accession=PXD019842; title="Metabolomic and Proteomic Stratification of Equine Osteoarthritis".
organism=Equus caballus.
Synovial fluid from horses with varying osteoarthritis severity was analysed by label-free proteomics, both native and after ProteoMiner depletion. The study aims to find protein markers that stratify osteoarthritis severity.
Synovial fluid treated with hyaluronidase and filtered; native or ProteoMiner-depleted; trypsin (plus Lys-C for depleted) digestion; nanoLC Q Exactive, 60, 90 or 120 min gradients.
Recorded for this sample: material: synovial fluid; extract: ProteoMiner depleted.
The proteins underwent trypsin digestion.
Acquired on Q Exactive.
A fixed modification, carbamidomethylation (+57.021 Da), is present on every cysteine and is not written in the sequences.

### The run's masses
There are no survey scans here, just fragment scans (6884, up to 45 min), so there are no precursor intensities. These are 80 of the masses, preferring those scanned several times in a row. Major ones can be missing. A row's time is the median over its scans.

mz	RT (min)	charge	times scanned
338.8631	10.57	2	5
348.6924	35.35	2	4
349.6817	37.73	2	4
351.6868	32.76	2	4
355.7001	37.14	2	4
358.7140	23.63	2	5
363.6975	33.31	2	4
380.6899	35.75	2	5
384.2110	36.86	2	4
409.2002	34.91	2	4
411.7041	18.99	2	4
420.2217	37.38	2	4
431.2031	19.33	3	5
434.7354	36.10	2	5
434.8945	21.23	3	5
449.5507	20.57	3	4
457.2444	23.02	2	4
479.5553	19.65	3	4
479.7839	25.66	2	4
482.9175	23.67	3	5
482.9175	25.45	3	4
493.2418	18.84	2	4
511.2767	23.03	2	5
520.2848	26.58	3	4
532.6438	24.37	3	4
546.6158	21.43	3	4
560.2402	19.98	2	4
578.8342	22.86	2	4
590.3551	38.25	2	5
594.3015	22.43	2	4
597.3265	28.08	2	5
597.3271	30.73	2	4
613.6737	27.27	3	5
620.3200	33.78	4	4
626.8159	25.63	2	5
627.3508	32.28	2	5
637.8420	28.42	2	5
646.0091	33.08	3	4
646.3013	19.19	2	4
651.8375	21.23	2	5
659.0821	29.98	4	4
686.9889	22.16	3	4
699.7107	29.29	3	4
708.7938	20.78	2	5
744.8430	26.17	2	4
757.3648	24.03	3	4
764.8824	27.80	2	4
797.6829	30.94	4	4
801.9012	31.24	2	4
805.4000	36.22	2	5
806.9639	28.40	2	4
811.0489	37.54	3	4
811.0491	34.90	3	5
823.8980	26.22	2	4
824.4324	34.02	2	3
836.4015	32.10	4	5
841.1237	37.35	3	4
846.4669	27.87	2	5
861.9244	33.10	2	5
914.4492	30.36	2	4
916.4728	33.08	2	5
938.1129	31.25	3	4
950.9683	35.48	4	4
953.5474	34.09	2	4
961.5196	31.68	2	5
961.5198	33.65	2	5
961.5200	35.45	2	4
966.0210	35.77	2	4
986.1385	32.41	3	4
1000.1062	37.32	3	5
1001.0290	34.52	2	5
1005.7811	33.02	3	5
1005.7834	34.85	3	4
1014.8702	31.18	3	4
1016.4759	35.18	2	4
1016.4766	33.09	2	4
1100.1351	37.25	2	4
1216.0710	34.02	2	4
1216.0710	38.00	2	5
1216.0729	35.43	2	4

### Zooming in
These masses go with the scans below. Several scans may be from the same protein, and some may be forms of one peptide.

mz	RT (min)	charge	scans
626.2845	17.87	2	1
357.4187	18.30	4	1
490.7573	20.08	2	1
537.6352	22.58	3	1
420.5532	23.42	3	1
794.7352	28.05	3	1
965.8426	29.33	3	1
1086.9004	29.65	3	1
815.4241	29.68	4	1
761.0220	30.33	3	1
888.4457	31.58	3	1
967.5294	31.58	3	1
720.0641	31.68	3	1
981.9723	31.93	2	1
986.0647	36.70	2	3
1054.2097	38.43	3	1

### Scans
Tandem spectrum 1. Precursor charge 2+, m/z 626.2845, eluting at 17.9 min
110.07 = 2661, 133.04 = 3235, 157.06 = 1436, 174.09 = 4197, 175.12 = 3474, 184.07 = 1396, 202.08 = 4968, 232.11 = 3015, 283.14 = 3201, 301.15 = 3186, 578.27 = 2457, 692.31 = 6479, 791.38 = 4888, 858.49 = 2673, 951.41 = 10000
Interpreted peaks:
175.12: y1
578.27: y5
692.31: y6
791.38: y7
951.41: y8
202.08: b2
301.15: b3
184.07: b2-H2O
283.14: b3-H2O
174.09: a2
133.04: immonium C(cam)
Sequence: NSVCVNAATCR (confidence 99%)
From: Adhesion G protein-coupled receptor E5 (ADGRE5, F6T9B3)

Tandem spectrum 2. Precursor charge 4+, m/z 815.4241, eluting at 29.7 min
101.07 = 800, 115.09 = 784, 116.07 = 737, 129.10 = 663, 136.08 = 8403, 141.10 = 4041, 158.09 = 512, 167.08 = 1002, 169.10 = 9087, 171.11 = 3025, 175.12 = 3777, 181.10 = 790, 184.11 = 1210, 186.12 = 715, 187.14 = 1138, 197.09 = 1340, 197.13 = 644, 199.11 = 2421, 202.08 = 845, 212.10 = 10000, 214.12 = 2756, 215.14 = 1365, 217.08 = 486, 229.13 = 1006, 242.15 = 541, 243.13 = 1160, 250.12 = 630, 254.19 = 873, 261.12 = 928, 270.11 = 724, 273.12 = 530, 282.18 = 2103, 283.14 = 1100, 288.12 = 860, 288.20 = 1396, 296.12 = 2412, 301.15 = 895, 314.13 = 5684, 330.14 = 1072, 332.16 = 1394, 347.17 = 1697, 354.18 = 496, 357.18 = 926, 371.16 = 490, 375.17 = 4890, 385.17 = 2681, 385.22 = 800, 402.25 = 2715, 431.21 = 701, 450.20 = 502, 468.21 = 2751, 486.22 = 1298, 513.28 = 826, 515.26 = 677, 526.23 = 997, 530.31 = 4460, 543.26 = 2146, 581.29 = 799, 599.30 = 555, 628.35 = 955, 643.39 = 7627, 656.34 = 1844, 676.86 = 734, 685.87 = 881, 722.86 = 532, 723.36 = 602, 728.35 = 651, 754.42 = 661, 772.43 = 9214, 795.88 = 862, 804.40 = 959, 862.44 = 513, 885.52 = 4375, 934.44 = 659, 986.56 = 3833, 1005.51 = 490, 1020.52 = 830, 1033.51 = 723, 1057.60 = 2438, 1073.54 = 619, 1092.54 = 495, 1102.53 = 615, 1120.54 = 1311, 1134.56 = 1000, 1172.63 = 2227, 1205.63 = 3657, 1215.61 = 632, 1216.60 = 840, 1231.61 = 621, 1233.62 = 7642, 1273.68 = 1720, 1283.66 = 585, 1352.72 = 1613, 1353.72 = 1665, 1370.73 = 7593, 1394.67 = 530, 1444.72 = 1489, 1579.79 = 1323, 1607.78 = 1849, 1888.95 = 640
Interpreted peaks:
175.12: y1
288.20: y2
402.25: y3
530.31: y4
643.39: y5
772.43: y6
885.52: y7
986.56: y8
1057.60: y9
1172.63: y10
1273.68: y11
1370.73: y12
685.87: y12++
214.12: b2
301.15: b3
934.44: b8
1033.51: b9
1120.54: b10
1233.62: b11
1444.72: b13
722.86: b13++
1607.78: b14
804.40: b14++
1888.95: b17
158.09: y1-NH3
385.22: y3-NH3
513.28: y4-NH3
754.42: y6-H2O
1352.72: y12-H2O
676.86: y12-H2O++
197.09: b2-NH3
283.14: b3-H2O
354.18: b4-H2O
1102.53: b10-H2O
1215.61: b11-H2O
1216.60: b11-NH3
795.88: b14-NH3++
1092.54: b20-H2O++
186.12: a2
1005.51: a9
1205.63: a11
1579.79: a14
141.10: int PA-CO
169.10: int PA
171.11: int PT-CO
181.10: int PT-H2O
184.11: int PN-CO
187.14: int TL-CO
197.13: int TL-H2O
199.11: int PT
202.08: int NS
212.10: int PN
215.14: int TL
217.08: int TD
242.15: int LQ
243.13: int LE
261.12: int YP
270.11: int TDA-H2O
273.12: int NSA
282.18: int PAI
288.12: int TDA
296.12: int PTD-H2O
314.13: int PTD
332.16: int YPA
375.17: int PNY
385.17: int PTDA
450.20: int SAYQ
486.22: int PTDAT
543.26: int PNYPA
599.30: int PTDATL
656.34: int PNYPAI
101.07: immonium Q
136.08: immonium Y
723.36: b13++ iso1
1353.72: y12-H2O iso1
Sequence: VNSAYQDRVSLPNYPAIPTDATLELQNLR (confidence 99%)
From: Aggrecan core protein (ACAN, F7C3C6)

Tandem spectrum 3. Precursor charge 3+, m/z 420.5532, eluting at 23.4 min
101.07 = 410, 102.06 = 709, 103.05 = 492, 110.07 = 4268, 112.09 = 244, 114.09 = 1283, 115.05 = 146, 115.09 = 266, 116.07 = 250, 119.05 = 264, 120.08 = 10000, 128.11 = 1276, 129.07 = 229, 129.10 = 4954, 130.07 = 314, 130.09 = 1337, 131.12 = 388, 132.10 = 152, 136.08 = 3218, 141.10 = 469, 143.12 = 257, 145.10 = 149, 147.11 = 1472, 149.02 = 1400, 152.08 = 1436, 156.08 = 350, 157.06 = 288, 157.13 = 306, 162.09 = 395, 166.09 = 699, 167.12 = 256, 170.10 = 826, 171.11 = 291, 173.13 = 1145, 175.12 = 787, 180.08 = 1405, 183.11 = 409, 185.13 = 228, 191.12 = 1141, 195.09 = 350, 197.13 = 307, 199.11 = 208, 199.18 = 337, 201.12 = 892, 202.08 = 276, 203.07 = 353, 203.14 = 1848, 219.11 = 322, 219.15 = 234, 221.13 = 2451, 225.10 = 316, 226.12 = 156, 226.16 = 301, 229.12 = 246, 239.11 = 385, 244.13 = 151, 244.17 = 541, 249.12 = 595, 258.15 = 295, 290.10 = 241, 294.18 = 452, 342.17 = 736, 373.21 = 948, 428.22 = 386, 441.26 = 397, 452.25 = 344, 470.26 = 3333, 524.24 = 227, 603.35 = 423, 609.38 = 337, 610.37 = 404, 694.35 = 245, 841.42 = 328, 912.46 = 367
Interpreted peaks:
147.11: y1
373.21: y3
470.26: y4
694.35: y6
841.42: y7
912.46: y8
201.12: b2
129.10: y1-H2O
130.09: y1-NH3
258.15: y2-H2O
452.25: y4-H2O
183.11: b2-H2O
173.13: a2
102.06: immonium E
110.07: immonium H
120.08: immonium F
Sequence: VTFAFSHPPEK (confidence 99%)
From: Adhesion G protein-coupled receptor E5 (ADGRE5, F6T9B3)

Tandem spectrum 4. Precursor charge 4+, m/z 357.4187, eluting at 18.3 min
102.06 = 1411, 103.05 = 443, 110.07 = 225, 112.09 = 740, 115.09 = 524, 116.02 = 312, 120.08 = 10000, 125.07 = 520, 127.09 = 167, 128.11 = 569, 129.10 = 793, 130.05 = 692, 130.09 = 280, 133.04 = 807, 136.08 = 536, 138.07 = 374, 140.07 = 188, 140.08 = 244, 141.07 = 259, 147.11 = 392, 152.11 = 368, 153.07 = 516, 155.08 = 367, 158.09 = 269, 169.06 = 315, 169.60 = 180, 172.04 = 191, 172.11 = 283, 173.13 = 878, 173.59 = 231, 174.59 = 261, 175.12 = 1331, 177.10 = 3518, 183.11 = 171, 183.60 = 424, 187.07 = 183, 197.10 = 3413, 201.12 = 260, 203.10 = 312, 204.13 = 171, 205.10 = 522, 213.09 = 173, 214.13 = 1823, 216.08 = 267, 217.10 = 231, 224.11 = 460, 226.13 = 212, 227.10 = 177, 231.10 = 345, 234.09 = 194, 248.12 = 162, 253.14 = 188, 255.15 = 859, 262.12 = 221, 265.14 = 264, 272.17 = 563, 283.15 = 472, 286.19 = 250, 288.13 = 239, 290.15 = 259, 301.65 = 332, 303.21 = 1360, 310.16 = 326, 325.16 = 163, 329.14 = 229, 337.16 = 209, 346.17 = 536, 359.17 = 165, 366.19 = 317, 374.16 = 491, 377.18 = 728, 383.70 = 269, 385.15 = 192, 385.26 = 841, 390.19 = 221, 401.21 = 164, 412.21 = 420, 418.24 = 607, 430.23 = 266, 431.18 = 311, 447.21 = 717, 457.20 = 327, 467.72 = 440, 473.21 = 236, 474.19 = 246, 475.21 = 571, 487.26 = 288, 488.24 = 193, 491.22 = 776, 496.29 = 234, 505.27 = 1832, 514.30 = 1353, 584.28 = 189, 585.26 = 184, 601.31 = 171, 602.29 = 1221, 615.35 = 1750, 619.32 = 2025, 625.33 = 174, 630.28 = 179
Interpreted peaks:
147.11: y1
303.21: y2
152.11: y2++
418.24: y3
505.27: y4
253.14: y4++
619.32: y5
310.16: y5++
383.70: y6++
412.21: y7++
214.13: b2
374.16: b3
475.21: b4
129.10: y1-H2O
130.09: y1-NH3
286.19: y2-NH3
401.21: y3-NH3
487.26: y4-H2O
488.24: y4-NH3
601.31: y5-H2O
602.29: y5-NH3
301.65: y5-NH3++
467.72: y8-H2O++
197.10: b2-NH3
457.20: b4-H2O
346.17: a3
447.21: a4
169.06: int EG-H2O
177.10: int GF-CO
187.07: int EG
203.10: int TE-CO
205.10: int GF
213.09: int TE-H2O
231.10: int TE
262.12: int FN
359.17: int SDR
473.21: int NSDR
102.06: immonium E
112.09: immonium R-NH3
120.08: immonium F
133.04: immonium C(cam)
Sequence: GRCTEGFNSDRK (confidence 99%)
From: Vitronectin (VTN, F6V881)

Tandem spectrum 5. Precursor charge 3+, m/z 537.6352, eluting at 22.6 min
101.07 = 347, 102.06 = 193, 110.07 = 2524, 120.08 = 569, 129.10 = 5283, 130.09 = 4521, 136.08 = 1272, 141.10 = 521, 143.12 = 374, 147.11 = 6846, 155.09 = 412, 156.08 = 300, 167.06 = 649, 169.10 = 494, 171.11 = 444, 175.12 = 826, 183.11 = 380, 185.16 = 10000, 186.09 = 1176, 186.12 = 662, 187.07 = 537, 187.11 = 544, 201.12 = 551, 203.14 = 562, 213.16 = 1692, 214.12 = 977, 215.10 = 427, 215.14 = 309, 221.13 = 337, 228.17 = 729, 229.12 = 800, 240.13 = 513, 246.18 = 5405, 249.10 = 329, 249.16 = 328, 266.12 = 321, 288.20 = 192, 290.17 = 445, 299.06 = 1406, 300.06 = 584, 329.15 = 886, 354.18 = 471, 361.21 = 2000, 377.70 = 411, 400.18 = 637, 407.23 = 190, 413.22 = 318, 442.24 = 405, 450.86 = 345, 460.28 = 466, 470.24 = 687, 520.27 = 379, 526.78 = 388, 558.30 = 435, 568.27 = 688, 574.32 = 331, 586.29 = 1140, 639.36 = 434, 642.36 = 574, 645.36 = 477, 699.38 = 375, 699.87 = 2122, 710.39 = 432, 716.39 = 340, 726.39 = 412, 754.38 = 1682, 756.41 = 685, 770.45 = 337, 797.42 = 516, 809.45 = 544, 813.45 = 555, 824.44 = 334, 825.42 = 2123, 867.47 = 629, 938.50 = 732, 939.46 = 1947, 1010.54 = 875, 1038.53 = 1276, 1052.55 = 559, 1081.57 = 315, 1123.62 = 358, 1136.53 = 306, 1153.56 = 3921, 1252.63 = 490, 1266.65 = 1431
Interpreted peaks:
147.11: y1
246.18: y2
361.21: y3
460.28: y4
574.32: y5
645.36: y6
716.39: y7
813.45: y8
407.23: y8++
642.36: y13++
699.87: y14++
756.41: y15++
213.16: b2
129.10: y1-H2O
130.09: y1-NH3
228.17: y2-H2O
185.16: a2
141.10: int PA-CO
143.12: int AV-CO
169.10: int PA
171.11: int AV
186.09: int AN
186.12: int NV-CO
187.07: int DA
187.11: int VD-CO
201.12: int LD-CO
214.12: int NV
215.10: int VD
229.12: int LD
240.13: int PAA
329.15: int NVD
354.18: int PAAN
400.18: int ANVD
442.24: int DAVR
568.27: int PAANVD
Sequence: VLDAVRGSPAANVDVK (confidence 99%)
From: Transthyretin (TTR, F6UL68)

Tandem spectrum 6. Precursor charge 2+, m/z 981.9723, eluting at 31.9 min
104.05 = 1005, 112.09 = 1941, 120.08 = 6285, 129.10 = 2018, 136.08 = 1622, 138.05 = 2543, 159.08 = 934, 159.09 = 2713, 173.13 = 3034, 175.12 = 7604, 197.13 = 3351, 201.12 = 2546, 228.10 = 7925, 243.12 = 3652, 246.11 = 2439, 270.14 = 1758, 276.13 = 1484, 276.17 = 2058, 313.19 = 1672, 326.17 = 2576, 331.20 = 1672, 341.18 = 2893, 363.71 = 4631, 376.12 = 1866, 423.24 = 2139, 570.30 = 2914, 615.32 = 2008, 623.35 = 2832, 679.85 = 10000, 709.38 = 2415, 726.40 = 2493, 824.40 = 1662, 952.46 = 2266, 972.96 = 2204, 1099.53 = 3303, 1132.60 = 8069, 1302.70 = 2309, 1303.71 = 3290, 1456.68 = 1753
Interpreted peaks:
175.12: y1
276.17: y2
423.24: y3
570.30: y4
726.40: y5
615.32: y9++
679.85: y10++
159.08: b2
246.11: b3
709.38: y5-NH3
824.40: y6-NH3
952.46: y7-NH3
1099.53: y8-NH3
1456.68: y11-NH3
228.10: b3-H2O
341.18: b4-H2O
972.96: p-H2O++
173.13: int SI-CO
201.12: int SI
276.13: int FQ
376.12: int MDE
104.05: immonium M
112.09: immonium R-NH3
120.08: immonium F
Sequence: ASSIMDELFQDRFFTR (confidence 99%)
From: Clusterin (CLU, Q29482)

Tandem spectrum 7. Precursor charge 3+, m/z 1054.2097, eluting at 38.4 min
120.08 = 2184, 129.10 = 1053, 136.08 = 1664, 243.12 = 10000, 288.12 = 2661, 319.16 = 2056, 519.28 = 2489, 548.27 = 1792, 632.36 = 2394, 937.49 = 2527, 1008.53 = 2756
Interpreted peaks:
319.16: y3
519.28: y5
632.36: y6
937.49: y9
1008.53: y10
288.12: b3
548.27: b5
129.10: y1-H2O
120.08: immonium F
136.08: immonium Y
Sequence: ADTFLLENTASTQNTFTLAIAAYALSLGDK (confidence 60%)
From: Complement C5 (C5, A0A9L0RMF3), if the peptide is right

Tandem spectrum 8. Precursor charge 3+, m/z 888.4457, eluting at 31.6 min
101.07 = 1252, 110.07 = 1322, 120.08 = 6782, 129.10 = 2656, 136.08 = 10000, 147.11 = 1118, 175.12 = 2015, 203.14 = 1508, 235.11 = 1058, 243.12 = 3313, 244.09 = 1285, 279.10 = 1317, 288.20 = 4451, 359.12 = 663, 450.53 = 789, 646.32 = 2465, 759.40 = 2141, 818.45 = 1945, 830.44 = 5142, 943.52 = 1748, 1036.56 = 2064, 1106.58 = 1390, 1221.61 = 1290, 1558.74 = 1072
Interpreted peaks:
175.12: y1
288.20: y2
646.32: y5
759.40: y6
830.44: y7
943.52: y8
1106.58: y9
1221.61: y10
818.45: b7
1036.56: b9
235.11: int AY
244.09: int NE
279.10: int YD
359.12: int NED
101.07: immonium Q
120.08: immonium F
136.08: immonium Y
Sequence: LLRGYSQFAYDGADYIALNEDLR (confidence 90%)
From: Putative classical MHC class I antigen (Q860N9)

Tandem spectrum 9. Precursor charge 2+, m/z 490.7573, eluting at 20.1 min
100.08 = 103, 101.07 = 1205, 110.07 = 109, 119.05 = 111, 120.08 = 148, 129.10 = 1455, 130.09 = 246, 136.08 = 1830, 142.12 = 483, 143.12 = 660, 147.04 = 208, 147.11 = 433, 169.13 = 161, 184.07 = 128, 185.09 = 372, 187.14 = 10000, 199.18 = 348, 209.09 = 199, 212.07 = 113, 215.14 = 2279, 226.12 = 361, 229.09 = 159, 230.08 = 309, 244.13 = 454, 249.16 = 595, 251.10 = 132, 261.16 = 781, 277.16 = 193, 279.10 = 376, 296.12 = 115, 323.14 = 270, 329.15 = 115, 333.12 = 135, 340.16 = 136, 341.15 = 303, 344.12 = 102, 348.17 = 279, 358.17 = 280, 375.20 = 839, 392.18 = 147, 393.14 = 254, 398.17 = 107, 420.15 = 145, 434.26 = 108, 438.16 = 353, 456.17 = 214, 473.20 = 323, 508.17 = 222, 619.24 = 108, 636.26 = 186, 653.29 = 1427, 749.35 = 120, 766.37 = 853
Interpreted peaks:
147.11: y1
261.16: y2
375.20: y3
766.37: y6
215.14: b2
129.10: y1-H2O
130.09: y1-NH3
244.13: y2-NH3
358.17: y3-NH3
473.20: y4-NH3
749.35: y6-NH3
187.14: a2
229.09: int NN
230.08: int DN
249.16: int LY-CO
277.16: int LY
344.12: int DNN
392.18: int YLD
136.08: immonium Y
Sequence: TLYLDNNK (confidence 90%); TLLYDNNK (confidence 5%)
From: Lumican (LUM, A0A9L0T021)

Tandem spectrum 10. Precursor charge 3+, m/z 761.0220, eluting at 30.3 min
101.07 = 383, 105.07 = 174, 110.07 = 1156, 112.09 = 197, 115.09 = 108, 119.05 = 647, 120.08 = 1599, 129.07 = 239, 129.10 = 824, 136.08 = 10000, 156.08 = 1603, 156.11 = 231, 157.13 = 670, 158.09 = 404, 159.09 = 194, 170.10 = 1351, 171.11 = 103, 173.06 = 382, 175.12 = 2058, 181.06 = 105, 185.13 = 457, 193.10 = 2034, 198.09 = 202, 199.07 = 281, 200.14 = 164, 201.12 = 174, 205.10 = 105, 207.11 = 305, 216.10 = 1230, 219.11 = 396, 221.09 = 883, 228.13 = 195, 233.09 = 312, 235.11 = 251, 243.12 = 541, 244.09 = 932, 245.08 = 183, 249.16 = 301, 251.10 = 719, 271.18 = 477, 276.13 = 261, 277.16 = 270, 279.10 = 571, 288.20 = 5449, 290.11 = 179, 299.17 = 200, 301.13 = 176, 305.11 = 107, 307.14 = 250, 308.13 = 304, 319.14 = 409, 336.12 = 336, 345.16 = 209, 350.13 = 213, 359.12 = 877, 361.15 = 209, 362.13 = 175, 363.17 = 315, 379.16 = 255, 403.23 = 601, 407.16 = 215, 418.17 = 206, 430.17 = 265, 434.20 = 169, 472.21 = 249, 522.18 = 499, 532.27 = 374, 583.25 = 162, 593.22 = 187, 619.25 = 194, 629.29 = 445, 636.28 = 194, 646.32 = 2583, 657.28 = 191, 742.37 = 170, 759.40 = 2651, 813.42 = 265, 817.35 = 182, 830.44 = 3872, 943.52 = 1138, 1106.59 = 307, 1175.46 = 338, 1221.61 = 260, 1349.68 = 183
Relative to scan 8, this peptide measures about 382.27 Da lighter. Recurring here: scan 8's y1, y2, y5, y6, y7, y8, y9 and y10.
Interpreted peaks:
175.12: y1
288.20: y2
403.23: y3
532.27: y4
646.32: y5
759.40: y6
830.44: y7
943.52: y8
1106.59: y9
1221.61: y10
1349.68: y12
221.09: b2
308.13: b3
583.25: b5
817.35: b7
1175.46: b11
158.09: y1-NH3
271.18: y2-NH3
629.29: y5-NH3
742.37: y6-NH3
813.42: y7-NH3
290.11: b3-H2O
418.17: b4-H2O
636.28: b6-H2O
193.10: a2
129.07: int GA
157.13: int IA-CO
173.06: int DG
185.13: int IA
198.09: int SQ-H2O
200.14: int LN-CO
207.11: int AY-CO
216.10: int SQ
219.11: int FA
228.13: int LN
233.09: int YS-H2O
235.11: int AY
244.09: int NE
245.08: int ED
249.16: int YI-CO
251.10: int YS
276.13: int QF
277.16: int YI
279.10: int YD
299.17: int ALN
336.12: int YDG
345.16: int SQF-H2O
350.13: int AYD
359.12: int NED
361.15: int YSQ-H2O
363.17: int SQF
379.16: int YSQ
407.16: int AYDG
434.20: int SQFA
472.21: int LNED
101.07: immonium Q
112.09: immonium R-NH3
120.08: immonium F
136.08: immonium Y
Sequence: GYSQFAYDGADYIALNEDLR (confidence 99%)
From: Putative classical MHC class I antigen (Q860N9)

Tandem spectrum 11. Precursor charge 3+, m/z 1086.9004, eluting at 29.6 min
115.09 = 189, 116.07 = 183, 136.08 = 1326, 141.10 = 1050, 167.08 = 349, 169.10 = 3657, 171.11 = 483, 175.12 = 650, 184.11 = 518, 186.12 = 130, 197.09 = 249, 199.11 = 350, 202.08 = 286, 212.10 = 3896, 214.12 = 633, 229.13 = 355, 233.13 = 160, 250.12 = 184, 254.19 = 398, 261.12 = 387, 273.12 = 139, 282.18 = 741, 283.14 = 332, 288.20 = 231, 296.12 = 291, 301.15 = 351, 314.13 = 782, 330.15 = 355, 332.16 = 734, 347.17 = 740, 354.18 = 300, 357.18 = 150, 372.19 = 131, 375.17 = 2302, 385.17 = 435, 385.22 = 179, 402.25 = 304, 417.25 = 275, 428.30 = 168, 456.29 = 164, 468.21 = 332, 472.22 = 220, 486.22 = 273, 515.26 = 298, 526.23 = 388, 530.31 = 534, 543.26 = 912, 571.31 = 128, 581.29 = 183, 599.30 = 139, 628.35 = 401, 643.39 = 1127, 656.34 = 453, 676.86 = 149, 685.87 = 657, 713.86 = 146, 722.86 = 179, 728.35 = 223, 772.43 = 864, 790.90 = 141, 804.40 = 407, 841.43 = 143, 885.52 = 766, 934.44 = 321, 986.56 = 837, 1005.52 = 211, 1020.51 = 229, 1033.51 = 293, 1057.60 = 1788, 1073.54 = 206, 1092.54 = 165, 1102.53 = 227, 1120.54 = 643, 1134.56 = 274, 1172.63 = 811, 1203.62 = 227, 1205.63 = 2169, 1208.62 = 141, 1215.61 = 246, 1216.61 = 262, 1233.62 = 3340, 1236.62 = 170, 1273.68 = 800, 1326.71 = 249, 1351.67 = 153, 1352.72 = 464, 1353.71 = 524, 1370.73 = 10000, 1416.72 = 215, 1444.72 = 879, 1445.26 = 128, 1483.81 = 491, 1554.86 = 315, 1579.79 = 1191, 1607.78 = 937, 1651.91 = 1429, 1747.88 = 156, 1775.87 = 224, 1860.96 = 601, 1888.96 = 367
Same neutral mass as scan 2, in a different charge state and at about the same time. Shared peaks include that scan's y6, y7, y8, y9, y10, y11, y12 and y12++.
Interpreted peaks:
175.12: y1
288.20: y2
402.25: y3
530.31: y4
643.39: y5
772.43: y6
885.52: y7
986.56: y8
1057.60: y9
1172.63: y10
1273.68: y11
1370.73: y12
685.87: y12++
1483.81: y13
1554.86: y14
1651.91: y15
214.12: b2
301.15: b3
372.19: b4
934.44: b8
1033.51: b9
1120.54: b10
1233.62: b11
1444.72: b13
722.86: b13++
1607.78: b14
804.40: b14++
1775.87: b16
1888.96: b17
385.22: y3-NH3
1352.72: y12-H2O
1353.71: y12-NH3
676.86: y12-H2O++
197.09: b2-NH3
283.14: b3-H2O
354.18: b4-H2O
1102.53: b10-H2O
1215.61: b11-H2O
1216.61: b11-NH3
713.86: b13-H2O++
1092.54: b20-H2O++
186.12: a2
1005.52: a9
1205.63: a11
1416.72: a13
1579.79: a14
1747.88: a16
1860.96: a17
141.10: int PA-CO
169.10: int PA
171.11: int PT-CO
184.11: int PN-CO
199.11: int PT
202.08: int NS
212.10: int PN
233.13: int YP-CO
261.12: int YP
273.12: int NSA
282.18: int PAI
296.12: int PTD-H2O
314.13: int PTD
332.16: int YPA
375.17: int PNY
385.17: int PTDA
456.29: int RVSL
472.22: int PNYP
486.22: int PTDAT
543.26: int PNYPA
599.30: int PTDATL
656.34: int PNYPAI
136.08: immonium Y
Sequence: VNSAYQDRVSLPNYPAIPTDATLELQNLR (confidence 99%)
From: Aggrecan core protein (ACAN, F7C3C6)

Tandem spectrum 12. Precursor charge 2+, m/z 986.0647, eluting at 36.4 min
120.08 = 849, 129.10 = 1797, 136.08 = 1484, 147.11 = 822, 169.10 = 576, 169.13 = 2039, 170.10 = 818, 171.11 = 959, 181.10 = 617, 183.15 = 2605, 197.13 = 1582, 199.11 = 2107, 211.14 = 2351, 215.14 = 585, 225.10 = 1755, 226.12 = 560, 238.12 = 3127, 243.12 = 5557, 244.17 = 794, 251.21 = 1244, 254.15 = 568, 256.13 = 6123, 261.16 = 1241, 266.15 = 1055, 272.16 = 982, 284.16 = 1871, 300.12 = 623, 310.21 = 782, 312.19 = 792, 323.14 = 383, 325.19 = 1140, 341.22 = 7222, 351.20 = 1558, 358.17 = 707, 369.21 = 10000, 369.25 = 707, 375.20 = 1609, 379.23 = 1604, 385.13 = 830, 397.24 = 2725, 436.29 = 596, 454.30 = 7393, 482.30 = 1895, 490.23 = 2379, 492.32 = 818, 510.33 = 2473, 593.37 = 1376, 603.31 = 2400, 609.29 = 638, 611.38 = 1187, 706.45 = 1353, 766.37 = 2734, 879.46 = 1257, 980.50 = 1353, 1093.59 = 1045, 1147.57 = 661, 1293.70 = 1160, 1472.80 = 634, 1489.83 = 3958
Against scan 9, this peptide measures about 990.61 Da heavier. Shared peaks include scan 9's y1, y2, y3 and y6.
Interpreted peaks:
147.11: y1
261.16: y2
375.20: y3
490.23: y4
603.31: y5
766.37: y6
879.46: y7
980.50: y8
1093.59: y9
1293.70: y11
1489.83: y13
211.14: b2
312.19: b3
369.21: b4
482.30: b5
129.10: y1-H2O
358.17: y3-NH3
1472.80: y13-NH3
351.20: b4-H2O
183.15: a2
341.22: a4
454.30: a5
238.12: int PTG-H2O
254.15: int TGL-H2O
256.13: int PTG
266.15: int PVS-H2O
272.16: int TGL
284.16: int PVS
310.21: int LPV
397.24: int LPVS
510.33: int PVSLL
611.38: int PVSLLT
136.08: immonium Y
Sequence: LPTGLPVSLLTLYLDNNK (confidence 99%)
From: Lumican (LUM, A0A9L0T021)

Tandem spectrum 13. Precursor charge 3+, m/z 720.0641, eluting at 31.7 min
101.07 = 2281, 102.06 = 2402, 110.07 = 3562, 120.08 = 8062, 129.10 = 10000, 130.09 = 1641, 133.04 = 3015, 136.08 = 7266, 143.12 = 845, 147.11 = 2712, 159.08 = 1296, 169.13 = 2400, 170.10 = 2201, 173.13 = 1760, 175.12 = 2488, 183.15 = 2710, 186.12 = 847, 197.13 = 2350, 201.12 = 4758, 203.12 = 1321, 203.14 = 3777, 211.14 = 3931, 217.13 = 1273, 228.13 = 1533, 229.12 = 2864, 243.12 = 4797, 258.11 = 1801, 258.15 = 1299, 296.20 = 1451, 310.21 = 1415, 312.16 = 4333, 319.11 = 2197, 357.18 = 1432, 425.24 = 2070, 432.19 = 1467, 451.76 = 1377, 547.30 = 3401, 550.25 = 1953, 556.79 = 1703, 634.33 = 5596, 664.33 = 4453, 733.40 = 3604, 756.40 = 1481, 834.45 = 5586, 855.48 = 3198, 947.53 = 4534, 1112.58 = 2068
Interpreted peaks:
175.12: y1
547.30: y4
634.33: y5
733.40: y6
834.45: y7
947.53: y8
159.08: b2
319.11: b3
432.19: b4
756.40: b7
855.48: b8
1112.58: b10
556.79: b10++
296.20: int PVV
357.18: int VQE
101.07: immonium Q
102.06: immonium E
120.08: immonium F
133.04: immonium C(cam)
Sequence: TGCLKPVVQEVLTVSPFQR (confidence 99%)
From: Complement component C6 (C6, A0A5F5PZ48)

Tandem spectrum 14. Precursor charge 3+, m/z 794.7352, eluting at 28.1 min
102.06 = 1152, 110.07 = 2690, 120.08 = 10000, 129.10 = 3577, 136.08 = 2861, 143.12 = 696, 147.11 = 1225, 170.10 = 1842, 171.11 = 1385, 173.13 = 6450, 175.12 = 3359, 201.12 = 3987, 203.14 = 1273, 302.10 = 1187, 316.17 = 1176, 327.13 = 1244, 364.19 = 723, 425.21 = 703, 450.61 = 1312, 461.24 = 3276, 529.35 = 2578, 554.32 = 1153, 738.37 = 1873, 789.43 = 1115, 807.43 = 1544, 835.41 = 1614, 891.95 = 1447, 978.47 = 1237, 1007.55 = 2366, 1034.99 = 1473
Interpreted peaks:
175.12: y1
529.35: y4
554.32: y9++
835.41: y14++
891.95: y15++
1034.99: y18++
201.12: b2
173.13: a2
102.06: immonium E
110.07: immonium H
Sequence: SLLNGDIGECTDRAHVDIQLR (confidence 90%)
From: Thiol proteinase inhibitor (KNG1, A0A5F5PUE2)

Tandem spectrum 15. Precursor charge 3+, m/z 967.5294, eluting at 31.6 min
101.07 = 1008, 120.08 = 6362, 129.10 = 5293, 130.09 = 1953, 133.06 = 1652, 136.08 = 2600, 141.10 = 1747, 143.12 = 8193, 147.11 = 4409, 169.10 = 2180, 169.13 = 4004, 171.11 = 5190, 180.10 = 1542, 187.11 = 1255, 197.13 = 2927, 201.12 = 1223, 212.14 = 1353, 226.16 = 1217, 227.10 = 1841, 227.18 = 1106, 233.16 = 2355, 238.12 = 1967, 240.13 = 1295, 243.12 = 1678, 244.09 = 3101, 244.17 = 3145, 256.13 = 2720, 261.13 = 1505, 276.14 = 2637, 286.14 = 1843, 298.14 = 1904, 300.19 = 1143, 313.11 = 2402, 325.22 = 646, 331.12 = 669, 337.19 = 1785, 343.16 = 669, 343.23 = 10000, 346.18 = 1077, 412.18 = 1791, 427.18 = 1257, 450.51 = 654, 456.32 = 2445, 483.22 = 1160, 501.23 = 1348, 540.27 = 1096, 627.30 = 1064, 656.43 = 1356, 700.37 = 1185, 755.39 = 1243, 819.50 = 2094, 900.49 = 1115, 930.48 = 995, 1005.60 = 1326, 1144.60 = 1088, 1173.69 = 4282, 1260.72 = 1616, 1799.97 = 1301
Interpreted peaks:
147.11: y1
343.23: y3
456.32: y4
656.43: y6
819.50: y7
1005.60: y9
1173.69: y11
1260.72: y12
1799.97: y17
900.49: y17++
171.11: b2
286.14: b3
501.23: b5
129.10: y1-H2O
130.09: y1-NH3
325.22: y3-H2O
483.22: b5-H2O
755.39: b14-H2O++
143.12: a2
141.10: int PA-CO
169.10: int PA
169.13: int PV-CO
187.11: int SV
197.13: int PV
201.12: int LS
226.16: int KP
227.10: int PE
227.18: int LL
238.12: int SPA-H2O
244.09: int DQ
256.13: int SPA
261.13: int LM(+15.99)
276.14: int M(+15.99)K
298.14: int PEA
300.19: int SVL
313.11: int DQS-H2O
331.12: int DQS
343.16: int VDQ
427.18: int PEAE
540.27: int PEAEL
627.30: int PEAELS
101.07: immonium Q
136.08: immonium Y
Sequence: AVDQSVLLM(+15.99)KPEAELSPASVYSLLPVK (confidence 90%)
From: Alpha-2-macroglobulin (A2M, F6RI47)

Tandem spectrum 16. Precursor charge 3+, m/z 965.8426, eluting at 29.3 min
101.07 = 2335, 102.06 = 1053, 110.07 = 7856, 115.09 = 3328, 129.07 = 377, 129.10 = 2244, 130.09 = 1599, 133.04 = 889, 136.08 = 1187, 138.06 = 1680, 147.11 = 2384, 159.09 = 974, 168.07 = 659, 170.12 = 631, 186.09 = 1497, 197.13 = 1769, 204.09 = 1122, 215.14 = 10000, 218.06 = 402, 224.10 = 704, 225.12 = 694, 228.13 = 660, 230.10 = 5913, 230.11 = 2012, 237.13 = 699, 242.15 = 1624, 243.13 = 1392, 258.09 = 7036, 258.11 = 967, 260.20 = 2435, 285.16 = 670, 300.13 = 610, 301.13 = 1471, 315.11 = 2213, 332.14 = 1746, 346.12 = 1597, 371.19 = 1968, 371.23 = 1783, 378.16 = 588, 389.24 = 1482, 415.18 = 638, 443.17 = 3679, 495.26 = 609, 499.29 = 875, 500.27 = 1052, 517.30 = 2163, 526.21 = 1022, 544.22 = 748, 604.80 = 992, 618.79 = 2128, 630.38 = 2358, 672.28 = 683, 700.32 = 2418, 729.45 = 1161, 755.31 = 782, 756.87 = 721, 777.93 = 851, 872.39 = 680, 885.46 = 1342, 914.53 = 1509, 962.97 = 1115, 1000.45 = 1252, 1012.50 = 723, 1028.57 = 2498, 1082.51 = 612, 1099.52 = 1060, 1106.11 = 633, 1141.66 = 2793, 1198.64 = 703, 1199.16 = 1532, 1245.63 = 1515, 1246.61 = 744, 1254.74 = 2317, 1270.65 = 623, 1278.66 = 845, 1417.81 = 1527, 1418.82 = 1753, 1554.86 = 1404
Interpreted peaks:
147.11: y1
260.20: y2
389.24: y3
517.30: y4
630.38: y5
729.45: y6
914.53: y8
1028.57: y9
1141.66: y10
1254.74: y11
1417.81: y12
1554.86: y13
777.93: y13++
1106.11: y19++
1198.64: y21++
1278.66: y22++
243.13: b2
129.10: y1-H2O
130.09: y1-NH3
371.23: y3-H2O
499.29: y4-H2O
500.27: y4-NH3
225.12: b2-H2O
1245.63: b22-NH3++
102.06: a1
215.14: a2
186.09: int GQ
218.06: int CG
228.13: int VQ
230.10: int PC-CO
230.11: int QT
237.13: int VH
242.15: int LQ
258.09: int PC
258.11: int QE
285.16: int LNG
300.13: int NGQ
301.13: int HY
315.11: int PCG
346.12: int CGQ
371.19: int LQE
443.17: int PCGQ
544.22: int PCGQT
672.28: int PCGQTQ
101.07: immonium Q
110.07: immonium H
133.04: immonium C(cam)
136.08: immonium Y
1418.82: y12 iso1
Sequence: ELPCGQTQTVQVHYILNGQVLQELK (confidence 99%)
From: Alpha-2-macroglobulin (A2M, F6RI47)

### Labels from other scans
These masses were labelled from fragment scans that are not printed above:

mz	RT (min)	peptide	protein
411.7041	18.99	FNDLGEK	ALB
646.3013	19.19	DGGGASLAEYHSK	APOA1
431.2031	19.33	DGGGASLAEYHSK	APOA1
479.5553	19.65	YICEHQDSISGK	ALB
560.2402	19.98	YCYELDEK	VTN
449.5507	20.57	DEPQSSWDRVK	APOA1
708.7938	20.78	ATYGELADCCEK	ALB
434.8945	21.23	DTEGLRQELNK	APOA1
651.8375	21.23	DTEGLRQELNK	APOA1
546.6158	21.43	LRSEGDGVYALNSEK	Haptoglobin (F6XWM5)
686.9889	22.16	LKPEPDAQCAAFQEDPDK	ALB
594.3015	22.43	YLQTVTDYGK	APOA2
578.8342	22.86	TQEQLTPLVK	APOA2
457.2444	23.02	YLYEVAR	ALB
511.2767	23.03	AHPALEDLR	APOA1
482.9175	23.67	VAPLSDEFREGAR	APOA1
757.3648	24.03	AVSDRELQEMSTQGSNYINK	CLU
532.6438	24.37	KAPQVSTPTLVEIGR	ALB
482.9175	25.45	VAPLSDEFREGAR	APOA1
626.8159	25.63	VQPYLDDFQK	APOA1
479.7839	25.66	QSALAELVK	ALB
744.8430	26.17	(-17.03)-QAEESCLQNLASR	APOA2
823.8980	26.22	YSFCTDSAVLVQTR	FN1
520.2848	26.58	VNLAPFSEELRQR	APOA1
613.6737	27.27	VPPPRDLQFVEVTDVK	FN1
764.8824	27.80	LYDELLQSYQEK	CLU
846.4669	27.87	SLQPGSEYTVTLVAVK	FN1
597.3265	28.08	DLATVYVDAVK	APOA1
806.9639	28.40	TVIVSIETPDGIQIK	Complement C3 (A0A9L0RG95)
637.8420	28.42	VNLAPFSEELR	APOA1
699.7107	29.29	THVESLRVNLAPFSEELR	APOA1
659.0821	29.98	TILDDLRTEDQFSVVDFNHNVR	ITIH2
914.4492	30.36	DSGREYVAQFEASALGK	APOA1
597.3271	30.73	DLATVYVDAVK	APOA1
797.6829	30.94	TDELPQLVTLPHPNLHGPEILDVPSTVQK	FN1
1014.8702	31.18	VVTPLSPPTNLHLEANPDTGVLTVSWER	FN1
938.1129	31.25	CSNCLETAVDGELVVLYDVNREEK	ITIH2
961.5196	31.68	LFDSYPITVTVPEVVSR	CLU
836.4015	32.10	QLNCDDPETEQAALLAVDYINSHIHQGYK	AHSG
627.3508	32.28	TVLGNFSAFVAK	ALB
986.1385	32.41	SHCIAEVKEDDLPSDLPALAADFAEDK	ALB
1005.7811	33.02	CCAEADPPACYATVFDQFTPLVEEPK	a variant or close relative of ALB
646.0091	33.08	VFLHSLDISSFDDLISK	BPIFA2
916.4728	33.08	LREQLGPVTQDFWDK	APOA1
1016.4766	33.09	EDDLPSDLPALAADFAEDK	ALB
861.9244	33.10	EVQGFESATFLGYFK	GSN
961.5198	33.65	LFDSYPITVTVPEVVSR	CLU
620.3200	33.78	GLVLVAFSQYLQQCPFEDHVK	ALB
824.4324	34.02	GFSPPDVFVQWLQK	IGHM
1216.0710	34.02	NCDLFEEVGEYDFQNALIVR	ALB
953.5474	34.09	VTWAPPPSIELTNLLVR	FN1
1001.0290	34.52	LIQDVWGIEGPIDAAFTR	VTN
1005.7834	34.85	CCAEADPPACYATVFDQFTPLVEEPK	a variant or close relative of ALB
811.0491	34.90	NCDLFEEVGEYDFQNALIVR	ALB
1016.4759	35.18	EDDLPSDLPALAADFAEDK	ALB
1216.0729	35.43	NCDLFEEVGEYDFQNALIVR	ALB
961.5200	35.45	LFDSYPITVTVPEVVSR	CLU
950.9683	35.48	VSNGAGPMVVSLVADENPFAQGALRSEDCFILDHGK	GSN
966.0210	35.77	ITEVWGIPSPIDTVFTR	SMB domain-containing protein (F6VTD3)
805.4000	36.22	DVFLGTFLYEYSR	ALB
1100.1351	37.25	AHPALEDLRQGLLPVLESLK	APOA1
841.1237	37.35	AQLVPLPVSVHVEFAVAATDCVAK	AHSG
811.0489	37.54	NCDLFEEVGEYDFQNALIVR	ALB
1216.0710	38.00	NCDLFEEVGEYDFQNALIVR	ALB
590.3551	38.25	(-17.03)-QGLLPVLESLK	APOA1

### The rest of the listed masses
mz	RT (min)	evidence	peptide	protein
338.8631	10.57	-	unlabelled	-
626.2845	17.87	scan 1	NSVCVNAATCR	ADGRE5
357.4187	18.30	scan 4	GRCTEGFNSDRK	VTN
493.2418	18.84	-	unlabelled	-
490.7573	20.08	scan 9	TLYLDNNK	LUM
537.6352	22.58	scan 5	VLDAVRGSPAANVDVK	TTR
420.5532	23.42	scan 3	VTFAFSHPPEK	ADGRE5
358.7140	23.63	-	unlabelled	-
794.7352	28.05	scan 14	SLLNGDIGECTDRAHVDIQLR	KNG1
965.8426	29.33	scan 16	ELPCGQTQTVQVHYILNGQVLQELK	A2M
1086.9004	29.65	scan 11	VNSAYQDRVSLPNYPAIPTDATLELQNLR	ACAN
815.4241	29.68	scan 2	VNSAYQDRVSLPNYPAIPTDATLELQNLR	ACAN
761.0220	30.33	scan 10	GYSQFAYDGADYIALNEDLR	Putative classical MHC class I antigen (Q860N9)
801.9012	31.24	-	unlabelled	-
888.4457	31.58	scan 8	LLRGYSQFAYDGADYIALNEDLR	Putative classical MHC class I antigen (Q860N9)
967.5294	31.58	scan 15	AVDQSVLLM(+15.99)KPEAELSPASVYSLLPVK	A2M
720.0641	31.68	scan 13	TGCLKPVVQEVLTVSPFQR	Complement component C6 (A0A5F5PZ48)
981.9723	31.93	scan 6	ASSIMDELFQDRFFTR	CLU
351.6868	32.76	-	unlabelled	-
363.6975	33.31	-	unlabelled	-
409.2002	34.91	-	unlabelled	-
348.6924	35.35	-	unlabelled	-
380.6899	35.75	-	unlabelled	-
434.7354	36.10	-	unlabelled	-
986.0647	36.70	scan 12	LPTGLPVSLLTLYLDNNK	LUM
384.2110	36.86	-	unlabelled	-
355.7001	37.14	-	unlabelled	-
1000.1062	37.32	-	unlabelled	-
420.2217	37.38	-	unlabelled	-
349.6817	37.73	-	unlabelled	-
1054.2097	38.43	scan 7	ADTFLLENTASTQNTFTLAIAAYALSLGDK (uncertain)	Complement C5 (A0A9L0RMF3), if the peptide is right

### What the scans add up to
- Scans 1 and 3: 2 peptides of Adhesion G protein-coupled receptor E5 (ADGRE5, F6T9B3). These scans cover residues 72-82 and 502-512 of its 860 residues.
- Scans 8 and 10: 2 peptides of Putative classical MHC class I antigen (Q860N9). These scans cover residues 130-152 of its 357 residues.
- Scans 9 and 12: 2 peptides of Lumican (LUM, A0A9L0T021). These scans cover residues 215-232 of its 354 residues.
- Scans 15 and 16: 2 peptides of Alpha-2-macroglobulin (A2M, F6RI47). These scans cover residues 467-491 and 599-625 of its 1476 residues.